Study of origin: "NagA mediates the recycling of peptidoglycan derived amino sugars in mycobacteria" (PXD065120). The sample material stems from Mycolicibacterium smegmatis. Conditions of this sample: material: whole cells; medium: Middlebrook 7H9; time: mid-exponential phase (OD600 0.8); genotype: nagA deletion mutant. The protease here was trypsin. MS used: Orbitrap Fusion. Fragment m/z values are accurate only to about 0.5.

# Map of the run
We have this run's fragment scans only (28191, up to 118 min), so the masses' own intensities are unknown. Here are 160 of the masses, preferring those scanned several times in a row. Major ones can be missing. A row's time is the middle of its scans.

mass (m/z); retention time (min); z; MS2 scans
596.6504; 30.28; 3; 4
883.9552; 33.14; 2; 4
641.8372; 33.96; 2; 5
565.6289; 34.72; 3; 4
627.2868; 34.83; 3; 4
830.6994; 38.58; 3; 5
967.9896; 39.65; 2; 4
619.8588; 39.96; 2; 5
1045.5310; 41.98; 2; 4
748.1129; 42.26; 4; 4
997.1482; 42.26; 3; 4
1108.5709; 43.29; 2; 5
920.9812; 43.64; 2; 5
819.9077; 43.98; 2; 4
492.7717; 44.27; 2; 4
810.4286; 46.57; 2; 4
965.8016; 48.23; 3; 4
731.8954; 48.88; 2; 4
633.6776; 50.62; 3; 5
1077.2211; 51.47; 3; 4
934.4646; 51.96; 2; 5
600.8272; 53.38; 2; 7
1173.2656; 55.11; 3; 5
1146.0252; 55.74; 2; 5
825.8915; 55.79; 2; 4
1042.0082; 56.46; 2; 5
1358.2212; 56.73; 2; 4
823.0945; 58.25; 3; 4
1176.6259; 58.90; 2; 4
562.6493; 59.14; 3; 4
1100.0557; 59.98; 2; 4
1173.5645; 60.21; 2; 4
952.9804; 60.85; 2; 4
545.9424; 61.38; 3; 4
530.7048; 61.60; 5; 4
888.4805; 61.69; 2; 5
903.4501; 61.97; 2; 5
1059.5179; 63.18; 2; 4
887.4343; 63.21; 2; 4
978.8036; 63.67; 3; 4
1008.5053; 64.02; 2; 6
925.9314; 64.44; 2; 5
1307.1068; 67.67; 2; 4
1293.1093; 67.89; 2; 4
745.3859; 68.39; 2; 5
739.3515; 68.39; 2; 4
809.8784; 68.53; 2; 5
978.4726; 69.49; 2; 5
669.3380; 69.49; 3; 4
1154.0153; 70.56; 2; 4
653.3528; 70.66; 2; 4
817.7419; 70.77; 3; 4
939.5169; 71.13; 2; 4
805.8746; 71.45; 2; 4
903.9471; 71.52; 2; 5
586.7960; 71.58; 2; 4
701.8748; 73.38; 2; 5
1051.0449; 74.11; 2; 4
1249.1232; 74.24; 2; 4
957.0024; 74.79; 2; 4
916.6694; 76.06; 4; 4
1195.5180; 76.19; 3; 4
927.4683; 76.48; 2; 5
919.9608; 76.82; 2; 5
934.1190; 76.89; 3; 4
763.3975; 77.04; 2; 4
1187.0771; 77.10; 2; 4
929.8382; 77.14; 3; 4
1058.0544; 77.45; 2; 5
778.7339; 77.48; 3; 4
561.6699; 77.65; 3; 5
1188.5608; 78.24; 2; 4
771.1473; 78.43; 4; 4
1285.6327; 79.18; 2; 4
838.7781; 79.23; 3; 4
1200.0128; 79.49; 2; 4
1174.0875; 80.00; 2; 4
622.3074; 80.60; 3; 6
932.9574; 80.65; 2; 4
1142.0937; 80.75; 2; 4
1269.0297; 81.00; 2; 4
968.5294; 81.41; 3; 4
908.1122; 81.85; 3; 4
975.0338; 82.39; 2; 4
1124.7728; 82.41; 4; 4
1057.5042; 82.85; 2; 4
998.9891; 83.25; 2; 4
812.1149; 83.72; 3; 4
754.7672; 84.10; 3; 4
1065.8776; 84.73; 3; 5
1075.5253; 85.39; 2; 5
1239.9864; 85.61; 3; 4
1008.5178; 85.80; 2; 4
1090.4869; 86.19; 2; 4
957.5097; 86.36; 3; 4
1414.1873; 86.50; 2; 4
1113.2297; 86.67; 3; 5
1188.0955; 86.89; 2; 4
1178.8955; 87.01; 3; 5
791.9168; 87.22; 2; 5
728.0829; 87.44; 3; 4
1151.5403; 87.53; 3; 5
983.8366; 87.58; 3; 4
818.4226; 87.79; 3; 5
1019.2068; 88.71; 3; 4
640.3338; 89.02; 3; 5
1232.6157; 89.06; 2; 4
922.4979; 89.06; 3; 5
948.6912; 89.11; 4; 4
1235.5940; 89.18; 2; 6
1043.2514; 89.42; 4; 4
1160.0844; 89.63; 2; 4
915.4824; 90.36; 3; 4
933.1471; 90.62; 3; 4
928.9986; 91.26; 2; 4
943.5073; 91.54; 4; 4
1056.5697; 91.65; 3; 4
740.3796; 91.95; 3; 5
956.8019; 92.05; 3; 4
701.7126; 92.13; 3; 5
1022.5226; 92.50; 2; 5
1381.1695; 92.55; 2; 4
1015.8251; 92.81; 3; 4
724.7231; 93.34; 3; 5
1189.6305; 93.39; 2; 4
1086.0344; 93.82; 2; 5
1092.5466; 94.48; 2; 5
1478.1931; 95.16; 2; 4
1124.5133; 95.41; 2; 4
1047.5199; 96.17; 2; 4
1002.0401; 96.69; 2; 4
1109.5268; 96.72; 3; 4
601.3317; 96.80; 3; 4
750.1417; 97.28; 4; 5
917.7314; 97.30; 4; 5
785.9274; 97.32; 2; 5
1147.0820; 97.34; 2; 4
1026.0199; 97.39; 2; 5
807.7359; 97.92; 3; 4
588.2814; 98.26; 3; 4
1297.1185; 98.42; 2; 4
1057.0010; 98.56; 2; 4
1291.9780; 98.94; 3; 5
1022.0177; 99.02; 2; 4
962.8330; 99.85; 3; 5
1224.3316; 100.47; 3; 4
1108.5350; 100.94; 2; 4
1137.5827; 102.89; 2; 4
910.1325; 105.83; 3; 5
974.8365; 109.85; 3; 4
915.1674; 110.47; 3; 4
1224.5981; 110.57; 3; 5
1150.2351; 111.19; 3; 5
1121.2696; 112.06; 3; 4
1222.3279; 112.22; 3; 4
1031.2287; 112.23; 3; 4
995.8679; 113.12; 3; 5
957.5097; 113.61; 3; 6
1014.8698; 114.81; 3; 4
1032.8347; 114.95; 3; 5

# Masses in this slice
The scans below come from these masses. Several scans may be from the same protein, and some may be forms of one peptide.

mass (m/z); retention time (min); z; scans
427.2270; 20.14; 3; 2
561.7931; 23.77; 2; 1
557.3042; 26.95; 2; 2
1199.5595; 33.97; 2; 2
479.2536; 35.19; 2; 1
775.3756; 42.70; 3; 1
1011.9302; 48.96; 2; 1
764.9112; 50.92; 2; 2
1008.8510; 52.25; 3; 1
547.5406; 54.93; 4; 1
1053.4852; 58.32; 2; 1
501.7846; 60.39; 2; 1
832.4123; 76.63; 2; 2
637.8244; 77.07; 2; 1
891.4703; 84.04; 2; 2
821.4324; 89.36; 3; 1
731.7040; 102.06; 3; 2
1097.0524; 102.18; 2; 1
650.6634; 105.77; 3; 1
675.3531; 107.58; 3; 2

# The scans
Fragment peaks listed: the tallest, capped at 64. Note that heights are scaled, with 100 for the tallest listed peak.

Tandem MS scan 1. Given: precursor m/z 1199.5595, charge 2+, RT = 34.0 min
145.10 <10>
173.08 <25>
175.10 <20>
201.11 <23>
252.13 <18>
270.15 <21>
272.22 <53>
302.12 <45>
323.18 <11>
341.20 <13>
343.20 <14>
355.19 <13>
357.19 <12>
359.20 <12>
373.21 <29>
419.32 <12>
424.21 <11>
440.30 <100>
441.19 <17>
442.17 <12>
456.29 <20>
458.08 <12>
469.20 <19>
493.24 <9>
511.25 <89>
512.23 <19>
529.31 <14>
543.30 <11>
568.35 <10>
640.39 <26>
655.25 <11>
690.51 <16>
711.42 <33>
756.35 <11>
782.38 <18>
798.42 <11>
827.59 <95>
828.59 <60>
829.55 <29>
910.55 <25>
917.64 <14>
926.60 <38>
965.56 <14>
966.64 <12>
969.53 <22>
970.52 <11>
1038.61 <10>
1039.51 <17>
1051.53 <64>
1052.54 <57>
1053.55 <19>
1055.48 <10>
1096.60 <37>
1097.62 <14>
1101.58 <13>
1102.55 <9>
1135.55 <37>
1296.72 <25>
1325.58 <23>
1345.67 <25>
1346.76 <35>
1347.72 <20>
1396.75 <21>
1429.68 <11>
Fragment assignments: 175.10 [y1 +R], 272.22 [y2 +P], 343.20 [y3 +A], 440.30 [y4 +P], 511.25 [y5 +A], 640.39 [y6 +E], 711.42 [y7 +A], 782.38 [y8 +A], 910.55 [y9 +Q], 1039.51 [y10 +E], 1096.60 [y11 +G], 1325.58 [y13 +QT], 1396.75 [y14 +A], 756.35 [y15++ +D], 926.60 [y19++], 173.08 [b2 +TA], 302.12 [b3 +E], 373.21 [b4 +A], 493.24 [y5-H2O], 917.64 [y19-H2O++], 355.19 [b4-H2O], 529.31 [b6-H2O], 798.42 [b9-H2O], 1055.48 [b12-H2O], 145.10 [a2], 441.19 [y4 13C], 512.23 [y5 13C], 1097.62 [y11 13C]
Suggested sequence: TAEASSPATADAQTGEQAAEAPAPR
Confidence: 99%
From: Transcription termination factor Rho (rho, I7G6F1)

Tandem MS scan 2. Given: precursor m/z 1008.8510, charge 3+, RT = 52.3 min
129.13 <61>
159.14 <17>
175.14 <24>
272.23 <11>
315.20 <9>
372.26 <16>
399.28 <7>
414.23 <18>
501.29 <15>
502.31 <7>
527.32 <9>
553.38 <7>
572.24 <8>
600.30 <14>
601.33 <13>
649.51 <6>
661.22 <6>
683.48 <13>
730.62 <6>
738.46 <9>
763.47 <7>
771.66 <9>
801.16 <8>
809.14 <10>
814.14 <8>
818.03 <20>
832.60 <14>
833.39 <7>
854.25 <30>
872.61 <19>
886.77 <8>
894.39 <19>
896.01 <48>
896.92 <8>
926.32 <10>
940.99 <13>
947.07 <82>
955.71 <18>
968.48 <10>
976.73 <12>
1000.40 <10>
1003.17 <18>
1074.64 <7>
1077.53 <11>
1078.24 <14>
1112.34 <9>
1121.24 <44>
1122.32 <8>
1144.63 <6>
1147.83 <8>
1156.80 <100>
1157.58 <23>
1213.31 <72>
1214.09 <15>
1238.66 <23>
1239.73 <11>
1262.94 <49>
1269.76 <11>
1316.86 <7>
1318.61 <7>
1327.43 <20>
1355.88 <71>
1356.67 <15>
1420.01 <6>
Fragment assignments: 175.14 [y1 +R], 730.62 [y6], 872.61 [y8 +AA], 1238.66 [y11 +HTQ], 818.03 [y15++], 896.01 [y16++ +R], 1121.24 [y20++], 1156.80 [y21++ +A], 771.66 [y21+++], 1213.31 [y22++ +I], 1262.94 [y23++ +V], 1327.43 [y24++ +E], 1355.88 [y25++ +G], 1420.01 [y26++ +K], 947.07 [y26+++], 315.20 [b3 +SVK], 372.26 [b4 +G], 501.29 [b5 +E], 600.30 [b6 +V], 894.39 [b17++], 399.28 [y3-H2O], 159.14 [a2], 1077.53 [y19++ or b20++], 1003.17 [parent-H2O+++], 1239.73 [y11 13C]
Suggested sequence: SVKGEVIASTFDRPPSDHTQAAELAIER
Confidence: 99%
From: Transcription termination factor Rho (rho, I7G6F1)

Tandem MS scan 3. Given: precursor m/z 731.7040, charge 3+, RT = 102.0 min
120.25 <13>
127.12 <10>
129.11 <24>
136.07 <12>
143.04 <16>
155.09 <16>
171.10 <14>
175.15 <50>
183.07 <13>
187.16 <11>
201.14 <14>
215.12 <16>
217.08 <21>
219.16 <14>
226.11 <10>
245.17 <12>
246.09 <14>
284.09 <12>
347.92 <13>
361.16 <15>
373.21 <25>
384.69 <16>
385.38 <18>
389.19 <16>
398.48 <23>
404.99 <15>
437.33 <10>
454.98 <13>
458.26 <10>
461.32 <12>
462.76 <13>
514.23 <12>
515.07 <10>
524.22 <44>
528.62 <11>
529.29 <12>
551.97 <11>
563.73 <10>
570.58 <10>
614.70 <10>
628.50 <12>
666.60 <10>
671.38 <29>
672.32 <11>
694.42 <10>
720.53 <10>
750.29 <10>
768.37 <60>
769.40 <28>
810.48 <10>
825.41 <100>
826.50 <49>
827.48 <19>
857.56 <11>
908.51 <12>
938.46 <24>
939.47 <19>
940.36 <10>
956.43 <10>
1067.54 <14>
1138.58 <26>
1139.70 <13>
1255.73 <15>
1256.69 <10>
Fragment assignments: 175.15 [y1 +R], 361.16 [y3 +AD], 524.22 [y4 +Y], 671.38 [y5 +F], 768.37 [y6 +P], 384.69 [y6++], 825.41 [y7 +G], 938.46 [y8 +I], 1067.54 [y9 +E], 1138.58 [y10 +A], 458.26 [b4], 694.42 [b6 +VH], 347.92 [b6++], 398.48 [b7++ +T], 908.51 [b8 +L], 454.98 [b8++], 528.62 [b9++ +F], 563.73 [b10++ +A], 1255.73 [b11 +E], 628.50 [b11++], 226.11 [b2-H2O], 529.29 [a5], 750.29 [y13++ or y6-H2O], 136.07 [Y immonium], 672.32 [y5 13C], 769.40 [y6 13C], 826.50 [y7 13C], 1139.70 [y10 13C], 1256.69 [b11 13C]
Suggested sequence: DKDVVHTLFAEIGPFYADR
Confidence: 99%
From: Large ribosomal subunit protein bL17 (rplQ, A0QSL9)

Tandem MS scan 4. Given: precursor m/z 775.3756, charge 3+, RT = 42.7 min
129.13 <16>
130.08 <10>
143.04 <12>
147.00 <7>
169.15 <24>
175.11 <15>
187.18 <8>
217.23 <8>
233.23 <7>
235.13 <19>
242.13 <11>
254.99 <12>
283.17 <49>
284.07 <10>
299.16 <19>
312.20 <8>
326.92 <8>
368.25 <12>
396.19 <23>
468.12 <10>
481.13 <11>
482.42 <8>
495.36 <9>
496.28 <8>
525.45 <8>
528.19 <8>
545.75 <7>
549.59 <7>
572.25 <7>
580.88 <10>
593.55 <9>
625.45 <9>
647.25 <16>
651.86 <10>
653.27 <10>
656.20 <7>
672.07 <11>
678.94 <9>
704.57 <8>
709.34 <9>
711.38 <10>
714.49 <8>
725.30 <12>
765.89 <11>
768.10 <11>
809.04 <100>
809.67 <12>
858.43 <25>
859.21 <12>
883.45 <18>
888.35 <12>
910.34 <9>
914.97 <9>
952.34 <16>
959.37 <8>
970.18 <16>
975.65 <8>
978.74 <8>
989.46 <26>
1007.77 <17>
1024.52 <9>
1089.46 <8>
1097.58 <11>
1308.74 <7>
Fragment assignments: 175.11 [y1 +R], 647.25 [y5], 952.34 [y8 +SAM(ox)], 1089.46 [y9 +H], 809.04 [y14++], 858.43 [y15++ +V], 914.97 [y16++ +I], 978.74 [y17++ +Q], 1007.77 [y18++ +G], 672.07 [y18+++], 704.57 [y19+++ +P], 143.04 [b2 +AA], 368.25 [b5 +APG], 765.89 [b16++], 283.17 [a4], 653.27 [y11++ or y17+++]
Suggested sequence: AAAPGQIVPVDSEHSAM(ox)AQC(cam)LR
Confidence: 99%
From: 1-deoxy-D-xylulose 5-phosphate reductoisomerase (dxr, A0QVH7)

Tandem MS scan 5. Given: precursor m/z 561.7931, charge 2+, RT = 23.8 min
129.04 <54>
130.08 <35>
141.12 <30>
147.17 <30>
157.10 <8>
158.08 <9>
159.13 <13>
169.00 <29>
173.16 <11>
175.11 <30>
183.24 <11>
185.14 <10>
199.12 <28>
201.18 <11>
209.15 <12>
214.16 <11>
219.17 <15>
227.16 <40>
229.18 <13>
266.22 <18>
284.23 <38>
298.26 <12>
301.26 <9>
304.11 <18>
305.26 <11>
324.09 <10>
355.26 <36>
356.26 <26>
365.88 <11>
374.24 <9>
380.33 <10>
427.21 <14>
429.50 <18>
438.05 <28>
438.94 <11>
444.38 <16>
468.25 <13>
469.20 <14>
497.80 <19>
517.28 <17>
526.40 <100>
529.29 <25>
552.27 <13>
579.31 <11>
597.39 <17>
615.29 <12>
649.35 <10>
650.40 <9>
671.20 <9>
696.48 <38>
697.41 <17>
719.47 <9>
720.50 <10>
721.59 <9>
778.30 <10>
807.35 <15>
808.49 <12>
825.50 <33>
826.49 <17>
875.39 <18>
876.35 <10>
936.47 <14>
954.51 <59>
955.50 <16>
Fragment assignments: 147.17 [y1 +K], 284.23 [y2 +H], 355.26 [y3 +A], 468.25 [y4 +L], 597.39 [y5 +E], 696.48 [y6 +V], 825.50 [y7 +E], 954.51 [y8 +E], 169.00 [b2 +AP], 298.26 [b3 +E], 427.21 [b4 +E], 266.22 [y2-H2O], 141.12 [a2], 526.40 [b5 or y9++], 697.41 [y6 13C], 826.49 [y7 13C], 955.50 [y8 13C]
Suggested sequence: APEEVELAHK
Confidence: 99%
From: Pyruvate kinase (pyk, A0QNT2)

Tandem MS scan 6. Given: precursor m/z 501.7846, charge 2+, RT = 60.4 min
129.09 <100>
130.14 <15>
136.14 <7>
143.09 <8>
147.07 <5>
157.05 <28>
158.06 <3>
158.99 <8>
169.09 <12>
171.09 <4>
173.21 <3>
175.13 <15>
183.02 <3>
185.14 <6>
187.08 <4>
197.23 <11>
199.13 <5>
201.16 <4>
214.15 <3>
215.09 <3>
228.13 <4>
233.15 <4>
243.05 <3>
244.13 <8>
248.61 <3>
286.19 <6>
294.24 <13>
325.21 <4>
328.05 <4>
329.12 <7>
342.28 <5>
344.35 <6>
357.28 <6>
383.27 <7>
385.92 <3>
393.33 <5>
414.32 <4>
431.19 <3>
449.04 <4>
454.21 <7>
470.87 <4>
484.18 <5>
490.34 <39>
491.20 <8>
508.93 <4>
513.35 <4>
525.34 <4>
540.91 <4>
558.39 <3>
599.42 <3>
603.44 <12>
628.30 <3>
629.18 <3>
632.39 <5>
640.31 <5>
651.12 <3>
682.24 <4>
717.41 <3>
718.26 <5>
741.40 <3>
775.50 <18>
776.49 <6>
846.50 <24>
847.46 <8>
Fragment assignments: 147.07 [y1 +K], 294.24 [y2 +F], 393.33 [y3 +V], 490.34 [y4 +P], 603.44 [y5 +L], 775.50 [y7 +GD], 846.50 [y8 +A], 157.05 [b2 +GV], 228.13 [b3 +A], 513.35 [b6 +GDL], 129.09 [a2], 491.20 [y4 13C], 776.49 [y7 13C], 847.46 [y8 13C]
Suggested sequence: GVAGDLPVFK
Confidence: 99%
From: L-erythrulose 1-kinase (lerK, A0R758)

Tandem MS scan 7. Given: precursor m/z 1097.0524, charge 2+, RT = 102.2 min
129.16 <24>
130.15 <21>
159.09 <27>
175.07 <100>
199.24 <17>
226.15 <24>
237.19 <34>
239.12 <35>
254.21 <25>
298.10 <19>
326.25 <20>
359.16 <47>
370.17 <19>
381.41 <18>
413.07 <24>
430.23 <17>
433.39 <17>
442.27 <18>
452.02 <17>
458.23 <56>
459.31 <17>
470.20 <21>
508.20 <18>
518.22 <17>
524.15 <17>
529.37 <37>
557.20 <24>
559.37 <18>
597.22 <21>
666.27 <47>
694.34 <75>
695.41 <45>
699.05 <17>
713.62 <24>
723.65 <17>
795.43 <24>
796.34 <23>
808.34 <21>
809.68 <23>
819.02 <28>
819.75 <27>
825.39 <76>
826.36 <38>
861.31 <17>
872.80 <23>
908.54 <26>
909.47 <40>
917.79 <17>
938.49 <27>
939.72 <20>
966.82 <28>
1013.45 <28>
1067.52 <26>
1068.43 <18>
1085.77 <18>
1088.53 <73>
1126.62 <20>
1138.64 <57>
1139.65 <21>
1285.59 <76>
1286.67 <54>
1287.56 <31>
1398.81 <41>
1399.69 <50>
Same neutral mass as scan 3, in a different charge state and at about the same time. The peaks in common include that scan's b6, b8, y1, y4, y7, y8, y9 and y10.
Fragment assignments: 175.07 [y1 +R], 524.15 [y4 +YAD], 825.39 [y7 +GPF], 938.49 [y8 +I], 1067.52 [y9 +E], 1138.64 [y10 +A], 1285.59 [y11 +F], 1398.81 [y12 +L], 819.02 [y14++ +HT], 359.16 [b3 +DKD], 458.23 [b4 +V], 557.20 [b5 +V], 694.34 [b6 +H], 795.43 [b7 +T], 908.54 [b8 +L], 1126.62 [b10 +FA], 713.62 [b13++ +EIG], 808.34 [y7-NH3], 226.15 [b2-H2O], 430.23 [a4], 1088.53 [parent-H2O++], 459.31 [b4 13C], 826.36 [y7 13C], 1068.43 [y9 13C], 1139.65 [y10 13C], 1286.67 [y11 13C]
Suggested sequence: DKDVVHTLFAEIGPFYADR
Confidence: 99%
From: Large ribosomal subunit protein bL17 (rplQ, A0QSL9)

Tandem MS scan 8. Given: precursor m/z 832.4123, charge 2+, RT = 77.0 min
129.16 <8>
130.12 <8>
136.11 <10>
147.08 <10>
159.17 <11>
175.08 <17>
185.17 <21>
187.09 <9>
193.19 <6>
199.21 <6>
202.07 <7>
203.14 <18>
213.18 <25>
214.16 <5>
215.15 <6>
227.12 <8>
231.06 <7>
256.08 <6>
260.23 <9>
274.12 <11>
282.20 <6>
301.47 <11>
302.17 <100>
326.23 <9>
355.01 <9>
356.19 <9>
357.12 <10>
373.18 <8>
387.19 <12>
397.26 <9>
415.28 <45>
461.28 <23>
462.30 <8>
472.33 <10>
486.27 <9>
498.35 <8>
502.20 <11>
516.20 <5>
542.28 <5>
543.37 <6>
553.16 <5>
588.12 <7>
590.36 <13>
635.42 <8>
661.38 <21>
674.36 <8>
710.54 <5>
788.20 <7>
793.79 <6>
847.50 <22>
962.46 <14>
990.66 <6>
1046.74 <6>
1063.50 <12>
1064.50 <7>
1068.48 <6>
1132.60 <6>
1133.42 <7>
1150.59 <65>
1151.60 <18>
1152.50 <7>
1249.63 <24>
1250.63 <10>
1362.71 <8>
Fragment assignments: 147.08 [y1 +K], 260.23 [y2 +L], 461.28 [y4 +SN], 590.36 [y5 +E], 661.38 [y6 +A], 847.50 [y7 +W], 962.46 [y8 +D], 1063.50 [y9 +T], 1150.59 [y10 +S], 1249.63 [y11 +V], 1362.71 [y12 +L], 203.14 [b2 +SD], 302.17 [b3 +V], 415.28 [b4 +L], 129.16 [y1-H2O], 130.12 [y1-NH3], 356.19 [y3-H2O], 1132.60 [y10-H2O], 185.17 [b2-H2O], 397.26 [b4-H2O], 175.08 [a2], 274.12 [a3], 387.19 [a4], 486.27 [a5], 674.36 [a7], 159.17 [W immonium], 462.30 [y4 13C], 1064.50 [y9 13C], 1151.60 [y10 13C], 1250.63 [y11 13C]
Suggested sequence: SDVLVSTDWAESNLK
Confidence: 99%
From: Putative thiosulfate sulfurtransferase (MSMEG_5789, A0R4C9)

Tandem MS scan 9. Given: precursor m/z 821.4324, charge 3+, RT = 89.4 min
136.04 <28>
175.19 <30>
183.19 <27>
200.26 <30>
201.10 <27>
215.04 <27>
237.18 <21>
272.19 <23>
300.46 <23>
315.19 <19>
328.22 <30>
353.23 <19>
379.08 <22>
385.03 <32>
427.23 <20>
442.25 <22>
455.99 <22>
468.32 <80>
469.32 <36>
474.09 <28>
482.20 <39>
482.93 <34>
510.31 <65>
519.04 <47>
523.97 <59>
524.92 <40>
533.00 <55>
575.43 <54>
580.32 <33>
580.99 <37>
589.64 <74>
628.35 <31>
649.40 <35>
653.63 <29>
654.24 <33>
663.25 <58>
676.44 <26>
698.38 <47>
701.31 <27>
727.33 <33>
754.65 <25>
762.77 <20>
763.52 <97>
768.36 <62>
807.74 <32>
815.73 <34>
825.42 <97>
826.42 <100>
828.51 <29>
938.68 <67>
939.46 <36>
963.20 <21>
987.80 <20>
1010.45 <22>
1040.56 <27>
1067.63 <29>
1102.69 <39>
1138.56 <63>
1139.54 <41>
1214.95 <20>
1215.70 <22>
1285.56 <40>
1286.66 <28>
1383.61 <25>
Relative to scan 7, this peptide measures about 269.19 Da heavier. Shared peaks include that scan's y1, y7, y8, y9, y10 and y11. Shifted by that mass: scan 7's b3 to 628.35 (b5 here), b4 to 727.33 (b6 here), b5 to 826.42 (b7 here).
Fragment assignments: 175.19 [y1 +R], 768.36 [y6], 825.42 [y7 +G], 938.68 [y8 +I], 1067.63 [y9 +E], 1138.56 [y10 +A], 1285.56 [y11 +F], 628.35 [b5], 727.33 [b6 +V], 826.42 [b7 +V], 482.20 [b8++ +H], 533.00 [b9++ +T], 589.64 [b10++ +L], 663.25 [b11++ +F], 442.25 [b11+++], 698.38 [b12++ +A], 762.77 [b13++ +E], 272.19 [y2-H2O], 385.03 [b3 or y6++], 815.73 [parent-H2O+++], 136.04 [Y immonium], 1139.54 [y10 13C], 1286.66 [y11 13C]
Suggested sequence: IRDKDVVHTLFAEIGPFYADR
Confidence: 99%
From: Large ribosomal subunit protein bL17 (rplQ, A0QSL9)

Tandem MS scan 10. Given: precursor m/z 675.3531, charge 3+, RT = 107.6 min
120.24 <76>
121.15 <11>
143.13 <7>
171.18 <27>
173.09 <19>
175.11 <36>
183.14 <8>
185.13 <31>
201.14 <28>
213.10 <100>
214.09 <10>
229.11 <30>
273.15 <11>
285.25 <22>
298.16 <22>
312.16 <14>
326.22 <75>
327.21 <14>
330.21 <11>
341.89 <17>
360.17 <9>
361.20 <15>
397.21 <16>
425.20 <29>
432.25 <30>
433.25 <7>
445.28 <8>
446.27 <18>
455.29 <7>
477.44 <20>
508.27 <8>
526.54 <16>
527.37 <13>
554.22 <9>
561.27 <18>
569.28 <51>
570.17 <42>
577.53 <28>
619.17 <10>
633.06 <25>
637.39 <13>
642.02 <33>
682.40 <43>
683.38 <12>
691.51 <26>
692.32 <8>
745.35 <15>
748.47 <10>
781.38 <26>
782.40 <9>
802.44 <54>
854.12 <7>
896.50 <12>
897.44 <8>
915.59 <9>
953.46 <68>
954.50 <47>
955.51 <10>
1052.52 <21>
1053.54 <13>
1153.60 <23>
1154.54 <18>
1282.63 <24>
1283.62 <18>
Fragment assignments: 175.11 [y1 +R], 361.20 [y3 +AD], 432.25 [y4 +A], 569.28 [y5 +H], 285.25 [y5++], 682.40 [y6 +L], 341.89 [y6++], 781.38 [y7 +V], 896.50 [y8 +D], 953.46 [y9 +G], 477.44 [y9++], 1052.52 [y10 +V], 1153.60 [y11 +T], 577.53 [y11++], 1282.63 [y12 +E], 642.02 [y12++], 691.51 [y13++ +V], 854.12 [y16++ +PDI], 171.18 [b2 +IG], 273.15 [y2-NH3], 455.29 [y13-H2O+++], 397.21 [b4-H2O], 143.13 [a2], 120.24 [F immonium], 433.25 [y4 13C], 683.38 [y6 13C], 782.40 [y7 13C], 897.44 [y8 13C], 954.50 [y9 13C], 1053.54 [y10 13C], 1154.54 [y11 13C], 1283.62 [y12 13C]
Suggested sequence: IGFPDIVETVGDVLHAADR
Confidence: 99%
From: 1-deoxy-D-xylulose 5-phosphate reductoisomerase (dxr, A0QVH7)

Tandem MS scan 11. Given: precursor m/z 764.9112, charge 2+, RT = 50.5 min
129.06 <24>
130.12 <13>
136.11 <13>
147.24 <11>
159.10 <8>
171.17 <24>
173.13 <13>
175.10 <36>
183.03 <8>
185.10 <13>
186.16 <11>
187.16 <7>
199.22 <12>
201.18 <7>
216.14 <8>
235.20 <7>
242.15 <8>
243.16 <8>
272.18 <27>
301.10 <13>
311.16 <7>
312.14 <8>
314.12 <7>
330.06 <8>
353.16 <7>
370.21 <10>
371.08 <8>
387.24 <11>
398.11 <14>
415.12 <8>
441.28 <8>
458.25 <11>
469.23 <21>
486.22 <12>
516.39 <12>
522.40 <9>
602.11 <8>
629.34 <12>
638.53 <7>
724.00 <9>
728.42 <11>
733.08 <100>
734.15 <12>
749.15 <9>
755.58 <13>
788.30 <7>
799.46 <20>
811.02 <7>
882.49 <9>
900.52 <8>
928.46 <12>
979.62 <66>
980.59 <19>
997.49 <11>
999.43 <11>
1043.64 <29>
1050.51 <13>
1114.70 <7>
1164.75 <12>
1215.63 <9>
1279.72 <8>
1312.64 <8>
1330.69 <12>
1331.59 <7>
Fragment assignments: 175.10 [y1 +R], 387.24 [y3 +LV], 516.39 [y4 +E], 629.34 [y5 +I], 728.42 [y6 +V], 799.46 [y7 +A], 1043.64 [y9 +PM(ox)], 522.40 [y9++], 1114.70 [y10 +A], 301.10 [b3 +KGD], 415.12 [b4 +N], 486.22 [b5 +A], 900.52 [b9], 370.21 [y3-NH3], 398.11 [b4-NH3], 469.23 [b5-NH3], 882.49 [b9-H2O], 458.25 [a5]
Suggested sequence: KGDNAPM(ox)AVIELVR
Confidence: 99%
From: Large ribosomal subunit protein bL17 (rplQ, A0QSL9)

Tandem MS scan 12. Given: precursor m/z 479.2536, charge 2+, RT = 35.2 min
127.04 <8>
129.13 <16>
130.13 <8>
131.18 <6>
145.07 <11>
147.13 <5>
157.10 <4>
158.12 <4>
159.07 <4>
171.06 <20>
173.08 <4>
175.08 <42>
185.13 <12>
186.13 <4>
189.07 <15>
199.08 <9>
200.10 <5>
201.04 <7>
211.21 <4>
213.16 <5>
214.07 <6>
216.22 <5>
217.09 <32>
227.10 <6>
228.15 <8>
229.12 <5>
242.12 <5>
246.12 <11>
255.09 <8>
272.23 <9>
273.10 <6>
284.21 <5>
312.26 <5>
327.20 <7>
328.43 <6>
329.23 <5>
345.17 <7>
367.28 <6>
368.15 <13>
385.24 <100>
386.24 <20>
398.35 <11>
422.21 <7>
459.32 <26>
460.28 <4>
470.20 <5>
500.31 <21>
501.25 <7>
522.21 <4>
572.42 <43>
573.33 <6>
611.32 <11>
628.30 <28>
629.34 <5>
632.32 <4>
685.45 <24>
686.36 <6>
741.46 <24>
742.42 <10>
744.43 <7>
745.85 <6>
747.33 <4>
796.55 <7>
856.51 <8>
Fragment assignments: 175.08 [y1 +R], 385.24 [y3 +PI], 500.31 [y4 +D], 628.30 [y5 +Q], 741.46 [y6 +L], 856.51 [y7 +D], 217.09 [b2 +TD], 157.10 [y1-H2O], 158.12 [y1-NH3], 367.28 [y3-H2O], 368.15 [y3-NH3], 611.32 [y5-NH3], 199.08 [b2-H2O], 312.26 [b3-H2O], 189.07 [a2], 386.24 [y3 13C], 501.25 [y4 13C], 629.34 [y5 13C], 742.42 [y6 13C]
Suggested sequence: TDLQDPIR
Confidence: 99%
From: Putative thiosulfate sulfurtransferase (MSMEG_5789, A0R4C9)

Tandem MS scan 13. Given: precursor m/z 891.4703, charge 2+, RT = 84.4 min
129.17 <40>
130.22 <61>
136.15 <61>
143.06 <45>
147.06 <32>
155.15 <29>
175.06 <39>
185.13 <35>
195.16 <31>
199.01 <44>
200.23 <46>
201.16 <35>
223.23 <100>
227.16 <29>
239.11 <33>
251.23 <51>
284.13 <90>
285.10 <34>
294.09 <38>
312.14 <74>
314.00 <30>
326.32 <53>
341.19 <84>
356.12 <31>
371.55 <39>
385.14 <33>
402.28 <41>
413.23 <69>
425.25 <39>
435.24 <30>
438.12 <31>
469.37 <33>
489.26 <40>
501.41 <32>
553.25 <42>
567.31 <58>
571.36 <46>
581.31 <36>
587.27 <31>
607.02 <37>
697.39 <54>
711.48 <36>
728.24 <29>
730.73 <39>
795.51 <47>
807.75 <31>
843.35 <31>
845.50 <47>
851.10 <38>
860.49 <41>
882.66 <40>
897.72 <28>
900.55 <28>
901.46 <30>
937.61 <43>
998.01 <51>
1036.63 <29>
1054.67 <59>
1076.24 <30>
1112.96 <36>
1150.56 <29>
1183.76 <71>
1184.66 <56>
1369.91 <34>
Fragment assignments: 341.19 [y3 +GHK], 567.31 [y5 +LL], 937.61 [y8 +LQE], 469.37 [y8++], 1036.63 [y9 +V], 1183.76 [y10 +F], 1369.91 [y11 +W], 175.06 [b2 +SS], 312.14 [b3 +H], 413.23 [b4 +T], 845.50 [b7 +WFV], 129.17 [y1-H2O], 581.31 [b5-H2O], 728.24 [b6-H2O], 147.06 [a2 or y1], 284.13 [a3 or y2], 882.66 [parent-H2O++], 1184.66 [y10 13C]
Suggested sequence: SSHTWFVLQELLGHK
Confidence: 99%
From: Putative thiosulfate sulfurtransferase (MSMEG_5789, A0R4C9)

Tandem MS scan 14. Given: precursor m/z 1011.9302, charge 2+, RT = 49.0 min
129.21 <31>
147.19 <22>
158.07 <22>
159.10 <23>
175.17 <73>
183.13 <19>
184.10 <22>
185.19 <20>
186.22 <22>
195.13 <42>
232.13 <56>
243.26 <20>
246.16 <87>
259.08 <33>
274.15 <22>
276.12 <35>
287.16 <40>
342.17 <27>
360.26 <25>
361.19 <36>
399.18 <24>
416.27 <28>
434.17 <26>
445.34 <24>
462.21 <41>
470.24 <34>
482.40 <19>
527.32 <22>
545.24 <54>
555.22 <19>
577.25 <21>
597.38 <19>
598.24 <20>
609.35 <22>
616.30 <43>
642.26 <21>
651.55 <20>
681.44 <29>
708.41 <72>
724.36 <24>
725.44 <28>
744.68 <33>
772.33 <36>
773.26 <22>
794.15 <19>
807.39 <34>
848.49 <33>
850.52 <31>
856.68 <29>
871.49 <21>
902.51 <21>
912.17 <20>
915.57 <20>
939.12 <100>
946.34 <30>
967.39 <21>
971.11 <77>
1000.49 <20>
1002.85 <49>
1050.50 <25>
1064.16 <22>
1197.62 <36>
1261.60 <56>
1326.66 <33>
Fragment assignments: 175.17 [y1 +R], 246.16 [y2 +A], 361.19 [y3 +D], 462.21 [y4 +T], 609.35 [y5 +M(ox)], 772.33 [y6 +Y], 871.49 [y7 +V], 1000.49 [y8 +E], 1261.60 [y10 +FN], 276.12 [b2 +QM(ox)], 434.17 [b4 +TG], 158.07 [y1-NH3], 259.08 [b2-NH3], 360.26 [b3-NH3], 416.27 [b4-H2O], 545.24 [b5-NH3], 616.30 [b6-NH3], 1002.85 [parent-H2O++], 773.26 [y6 13C]
Suggested sequence: QM(ox)TGQAEFNEVYM(ox)TDAR
Confidence: 99%
From: Acyl-CoA dehydrogenase (MSMEI_6406, I7GB42)

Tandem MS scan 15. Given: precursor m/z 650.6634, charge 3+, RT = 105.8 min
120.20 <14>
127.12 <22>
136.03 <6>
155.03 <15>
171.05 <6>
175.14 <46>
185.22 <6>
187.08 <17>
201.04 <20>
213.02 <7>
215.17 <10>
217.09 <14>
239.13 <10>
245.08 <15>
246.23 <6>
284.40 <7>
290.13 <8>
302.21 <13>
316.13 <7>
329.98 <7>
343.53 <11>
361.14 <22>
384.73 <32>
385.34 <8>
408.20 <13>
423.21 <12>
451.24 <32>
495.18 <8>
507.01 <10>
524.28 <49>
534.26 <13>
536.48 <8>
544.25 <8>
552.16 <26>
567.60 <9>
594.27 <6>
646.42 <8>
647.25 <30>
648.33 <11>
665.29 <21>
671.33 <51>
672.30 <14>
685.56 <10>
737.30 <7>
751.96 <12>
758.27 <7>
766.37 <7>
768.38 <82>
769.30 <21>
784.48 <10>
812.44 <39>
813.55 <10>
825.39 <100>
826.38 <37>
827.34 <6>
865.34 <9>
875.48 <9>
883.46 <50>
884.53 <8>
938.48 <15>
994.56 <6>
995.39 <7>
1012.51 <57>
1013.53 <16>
Against scan 3, the neutral mass is about 243.12 Da lighter. Shared peaks include that scan's y1, y3, y4, y5, y6, y6++, y7 and y8. Moved by the same mass, divided by the ion's charge: scan 3's b4 to 215.17 (b2 here), b6 to 451.24 (b4 here), b8 to 665.29 (b6 here), b11 to 1012.51 (b9 here), b11++ to 507.01 (b9++ here).
Fragment assignments: 175.14 [y1 +R], 290.13 [y2 +D], 361.14 [y3 +A], 524.28 [y4 +Y], 671.33 [y5 +F], 768.38 [y6 +P], 384.73 [y6++], 825.39 [y7 +G], 938.48 [y8 +I], 215.17 [b2 +DV], 451.24 [b4 +VH], 552.16 [b5 +T], 665.29 [b6 +L], 812.44 [b7 +F], 883.46 [b8 +A], 1012.51 [b9 +E], 507.01 [b9++], 994.56 [b9-H2O], 187.08 [a2], 423.21 [a4], 784.48 [a7], 534.26 [y9++ or b5-H2O], 120.20 [F immonium], 136.03 [Y immonium], 672.30 [y5 13C], 769.30 [y6 13C], 813.55 [b7 13C], 826.38 [y7 13C], 884.53 [b8 13C], 1013.53 [b9 13C]
Suggested sequence: DVVHTLFAEIGPFYADR
Confidence: 99%
From: Large ribosomal subunit protein bL17 (rplQ, A0QSL9)

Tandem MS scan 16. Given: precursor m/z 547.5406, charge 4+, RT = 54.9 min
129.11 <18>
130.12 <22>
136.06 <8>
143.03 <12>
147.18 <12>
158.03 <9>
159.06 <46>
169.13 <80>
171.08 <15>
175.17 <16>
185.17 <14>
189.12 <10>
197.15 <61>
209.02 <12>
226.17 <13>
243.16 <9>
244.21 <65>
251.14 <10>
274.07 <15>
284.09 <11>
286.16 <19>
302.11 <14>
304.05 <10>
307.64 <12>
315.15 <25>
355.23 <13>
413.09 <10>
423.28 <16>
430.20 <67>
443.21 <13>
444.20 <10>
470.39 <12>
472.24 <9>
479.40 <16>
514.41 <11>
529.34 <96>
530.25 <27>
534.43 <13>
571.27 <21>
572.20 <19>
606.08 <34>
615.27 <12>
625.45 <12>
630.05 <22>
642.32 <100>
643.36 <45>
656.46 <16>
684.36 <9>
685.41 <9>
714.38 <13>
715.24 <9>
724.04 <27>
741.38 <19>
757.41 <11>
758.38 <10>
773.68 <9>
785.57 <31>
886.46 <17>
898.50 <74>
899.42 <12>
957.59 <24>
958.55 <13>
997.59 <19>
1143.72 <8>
Fragment assignments: 147.18 [y1 +K], 244.21 [y2 +P], 443.21 [y4 +KA], 757.41 [y7 +SNL], 886.46 [y8 +E], 957.59 [y9 +A], 479.40 [y9++], 1143.72 [y10 +W], 630.05 [y11++ +D], 724.04 [y13++ +ST], 773.68 [y14++ +V], 430.20 [b4], 529.34 [b5 +V], 642.32 [b6 +L], 741.38 [b7 +V], 129.11 [y1-H2O], 226.17 [y2-H2O], 158.03 [b3++ or y3++], 315.15 [y3 or b3], 159.06 [W immonium], 530.25 [b5 13C], 643.36 [b6 13C], 958.55 [y9 13C]
Suggested sequence: ARSDVLVSTDWAESNLKAPK
Confidence: 99%
From: Putative thiosulfate sulfurtransferase (MSMEG_5789, A0R4C9)

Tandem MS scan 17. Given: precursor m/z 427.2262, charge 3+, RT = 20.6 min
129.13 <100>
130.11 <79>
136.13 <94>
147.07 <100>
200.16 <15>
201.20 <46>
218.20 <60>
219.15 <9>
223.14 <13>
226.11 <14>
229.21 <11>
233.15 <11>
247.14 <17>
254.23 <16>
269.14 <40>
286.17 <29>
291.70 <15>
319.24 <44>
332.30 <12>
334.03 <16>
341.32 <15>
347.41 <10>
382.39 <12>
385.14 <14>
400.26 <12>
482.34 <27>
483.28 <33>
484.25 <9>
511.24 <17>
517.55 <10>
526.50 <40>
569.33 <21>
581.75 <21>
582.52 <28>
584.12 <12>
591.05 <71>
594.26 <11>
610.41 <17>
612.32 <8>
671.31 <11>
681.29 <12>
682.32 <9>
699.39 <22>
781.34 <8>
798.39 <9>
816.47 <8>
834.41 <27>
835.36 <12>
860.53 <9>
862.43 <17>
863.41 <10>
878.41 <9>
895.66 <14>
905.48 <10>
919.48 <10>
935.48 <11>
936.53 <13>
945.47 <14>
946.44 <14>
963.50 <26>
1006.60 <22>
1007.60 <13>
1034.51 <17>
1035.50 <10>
Fragment assignments: 147.07 [y1 +K], 218.20 [y2 +A], 319.24 [y3 +T], 569.33 [y5 +SY], 526.50 [y9++], 591.05 [y10++ +E], 229.21 [b2 +VE], 610.41 [b5 +RPQ], 129.13 [y1-H2O], 200.16 [y2-H2O], 347.41 [b6-H2O++], 201.20 [a2], 482.34 [y4 or b4], 798.39 [y7 or b7], 136.13 [Y immonium]
Suggested sequence: VERPQTSYTAK
Confidence: 99%
From: Putative thiosulfate sulfurtransferase (MSMEG_5789, A0R4C9)

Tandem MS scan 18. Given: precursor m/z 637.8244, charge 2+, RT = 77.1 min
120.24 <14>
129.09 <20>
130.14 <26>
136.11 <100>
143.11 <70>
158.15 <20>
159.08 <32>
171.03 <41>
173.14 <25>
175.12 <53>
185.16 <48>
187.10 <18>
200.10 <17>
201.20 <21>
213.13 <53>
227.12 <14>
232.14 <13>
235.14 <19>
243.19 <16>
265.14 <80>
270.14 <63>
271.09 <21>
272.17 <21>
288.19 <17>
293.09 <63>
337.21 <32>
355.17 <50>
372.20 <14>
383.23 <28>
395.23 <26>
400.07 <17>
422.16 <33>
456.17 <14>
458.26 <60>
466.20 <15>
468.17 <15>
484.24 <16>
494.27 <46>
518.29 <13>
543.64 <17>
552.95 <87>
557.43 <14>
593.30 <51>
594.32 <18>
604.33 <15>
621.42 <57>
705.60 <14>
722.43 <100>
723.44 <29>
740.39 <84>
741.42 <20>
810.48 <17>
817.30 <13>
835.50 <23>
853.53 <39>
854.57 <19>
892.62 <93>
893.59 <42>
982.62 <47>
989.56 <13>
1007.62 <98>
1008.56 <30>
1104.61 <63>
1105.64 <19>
Fragment assignments: 175.12 [y1 +R], 232.14 [y2 +G], 395.23 [y3 +Y], 494.27 [y4 +V], 593.30 [y5 +V], 740.39 [y6 +F], 853.53 [y7 +L], 982.62 [y8 +E], 293.09 [b2 +YE], 422.16 [b3 +E], 158.15 [y1-NH3], 835.50 [y7-H2O], 265.14 [a2], 594.32 [y5 13C], 741.42 [y6 13C], 854.57 [y7 13C]
Suggested sequence: YEELFVVYGR
Confidence: 99%
From: L-erythrulose 1-kinase (lerK, A0R758)

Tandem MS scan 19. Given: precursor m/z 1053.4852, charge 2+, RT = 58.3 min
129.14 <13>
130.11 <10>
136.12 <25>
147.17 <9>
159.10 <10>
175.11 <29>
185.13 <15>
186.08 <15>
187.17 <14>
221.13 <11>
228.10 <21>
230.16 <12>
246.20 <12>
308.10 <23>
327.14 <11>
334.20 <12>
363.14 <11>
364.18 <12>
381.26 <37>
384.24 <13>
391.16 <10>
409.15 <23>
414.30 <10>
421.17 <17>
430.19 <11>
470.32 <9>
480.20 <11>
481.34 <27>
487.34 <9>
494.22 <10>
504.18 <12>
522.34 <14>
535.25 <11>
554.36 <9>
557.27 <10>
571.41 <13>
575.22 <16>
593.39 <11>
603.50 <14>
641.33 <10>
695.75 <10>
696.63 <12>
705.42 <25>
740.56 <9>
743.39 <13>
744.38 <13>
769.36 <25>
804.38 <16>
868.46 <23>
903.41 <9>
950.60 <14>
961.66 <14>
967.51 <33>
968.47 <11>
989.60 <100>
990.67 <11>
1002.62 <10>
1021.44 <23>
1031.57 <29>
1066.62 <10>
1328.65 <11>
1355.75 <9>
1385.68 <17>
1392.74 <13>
Fragment assignments: 175.11 [y1 +R], 421.17 [y3 +M(ox)V], 535.25 [y4 +N], 769.36 [y6 +SM(ox)], 868.46 [y7 +V], 1031.57 [y8 +Y], 246.20 [b3 +TSG], 409.15 [b4 +Y], 522.34 [b5 +L], 593.39 [b6 +A], 228.10 [b3-H2O], 391.16 [b4-H2O], 504.18 [b5-H2O], 575.22 [b6-H2O], 381.26 [a4], 494.22 [a5], 136.12 [Y immonium]
Suggested sequence: TSGYLAGPNDVYVSM(ox)NM(ox)VR
Confidence: 99%
From: Transcription termination factor Rho (rho, I7G6F1)

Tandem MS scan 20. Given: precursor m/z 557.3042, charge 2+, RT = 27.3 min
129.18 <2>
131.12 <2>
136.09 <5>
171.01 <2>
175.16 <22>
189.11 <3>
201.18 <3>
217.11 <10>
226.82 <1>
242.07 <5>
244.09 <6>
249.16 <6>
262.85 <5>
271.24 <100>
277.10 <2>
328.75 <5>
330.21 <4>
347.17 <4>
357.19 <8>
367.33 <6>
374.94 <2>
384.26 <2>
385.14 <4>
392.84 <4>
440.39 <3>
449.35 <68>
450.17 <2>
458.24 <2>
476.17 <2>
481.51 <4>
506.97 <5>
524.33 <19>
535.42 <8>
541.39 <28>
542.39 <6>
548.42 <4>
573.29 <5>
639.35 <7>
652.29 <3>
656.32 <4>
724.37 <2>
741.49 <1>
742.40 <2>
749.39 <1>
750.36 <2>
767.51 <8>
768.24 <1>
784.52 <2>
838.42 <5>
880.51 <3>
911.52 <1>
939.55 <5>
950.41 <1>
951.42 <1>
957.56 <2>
Against scan 12, this peptide measures about 156.10 Da heavier. Shared peaks include that scan's b2 and y1. Shifted by that mass: that scan's y3 to 541.39 (y4 here), y4 to 656.32 (y5 here).
Fragment assignments: 175.16 [y1 +R], 541.39 [y4 +PIR], 271.24 [y4++], 656.32 [y5 +D], 328.75 [y5++], 392.84 [y6++ +Q], 449.35 [y7++ +L], 506.97 [y8++ +D], 217.11 [b2 +TD], 330.21 [b3 +L], 458.24 [b4 +Q], 573.29 [b5 +D], 939.55 [b8 +PIR], 524.33 [y4-NH3], 639.35 [y5-NH3], 767.51 [y6-NH3], 880.51 [y7-NH3], 652.29 [b6-H2O], 189.11 [a2], 548.42 [parent-H2O++], 542.39 [y4 13C]
Suggested sequence: TDLQDPIRR
Confidence: 99%
From: Putative thiosulfate sulfurtransferase (MSMEG_5789, A0R4C9)

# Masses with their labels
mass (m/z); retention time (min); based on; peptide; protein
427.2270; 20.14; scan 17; VERPQTSYTAK; MSMEG_5789
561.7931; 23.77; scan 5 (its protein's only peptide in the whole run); APEEVELAHK; pyk (rests on one peptide)
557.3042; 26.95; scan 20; TDLQDPIRR; MSMEG_5789
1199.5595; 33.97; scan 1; TAEASSPATADAQTGEQAAEAPAPR; rho
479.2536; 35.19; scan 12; TDLQDPIR; MSMEG_5789
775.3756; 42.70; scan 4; AAAPGQIVPVDSEHSAM(ox)AQC(cam)LR; dxr
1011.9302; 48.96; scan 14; QM(ox)TGQAEFNEVYM(ox)TDAR; Acyl-CoA dehydrogenase (I7GB42)
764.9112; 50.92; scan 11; KGDNAPM(ox)AVIELVR; rplQ
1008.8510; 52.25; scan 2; SVKGEVIASTFDRPPSDHTQAAELAIER; rho
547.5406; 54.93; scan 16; ARSDVLVSTDWAESNLKAPK; MSMEG_5789
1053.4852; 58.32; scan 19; TSGYLAGPNDVYVSM(ox)NM(ox)VR; rho
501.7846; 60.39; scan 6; GVAGDLPVFK; lerK
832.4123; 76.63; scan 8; SDVLVSTDWAESNLK; MSMEG_5789
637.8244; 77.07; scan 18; YEELFVVYGR; lerK
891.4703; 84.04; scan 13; SSHTWFVLQELLGHK; MSMEG_5789
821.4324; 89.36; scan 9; IRDKDVVHTLFAEIGPFYADR; rplQ
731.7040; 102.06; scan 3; DKDVVHTLFAEIGPFYADR; rplQ
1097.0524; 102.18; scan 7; DKDVVHTLFAEIGPFYADR; rplQ
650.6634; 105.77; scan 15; DVVHTLFAEIGPFYADR; rplQ
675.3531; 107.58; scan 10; IGFPDIVETVGDVLHAADR; dxr

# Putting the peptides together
- Scans 1, 2 and 19: 3 peptides of Transcription termination factor Rho (rho, I7G6F1). These scans cover residues 99-123, 322-340 and 480-507 of its 685 residues.
- Scans 3, 7, 9, 11 and 15: 4 peptides of Large ribosomal subunit protein bL17 (rplQ, A0QSL9). These scans cover residues 70-90 and 104-117 of its 199 residues.
- Scans 4 and 10: 2 peptides of 1-deoxy-D-xylulose 5-phosphate reductoisomerase (dxr, A0QVH7). These scans cover residues 141-162 and 342-360 of its 398 residues.
- Scans 6 and 18: 2 peptides of L-erythrulose 1-kinase (lerK, A0R758). These scans cover residues 148-157 and 269-278 of its 571 residues.
- Scans 8, 12, 13, 16, 17 and 20: 6 peptides of Putative thiosulfate sulfurtransferase (MSMEG_5789, A0R4C9). These scans cover residues 2-21, 49-57, 128-138 and 239-253 of its 277 residues.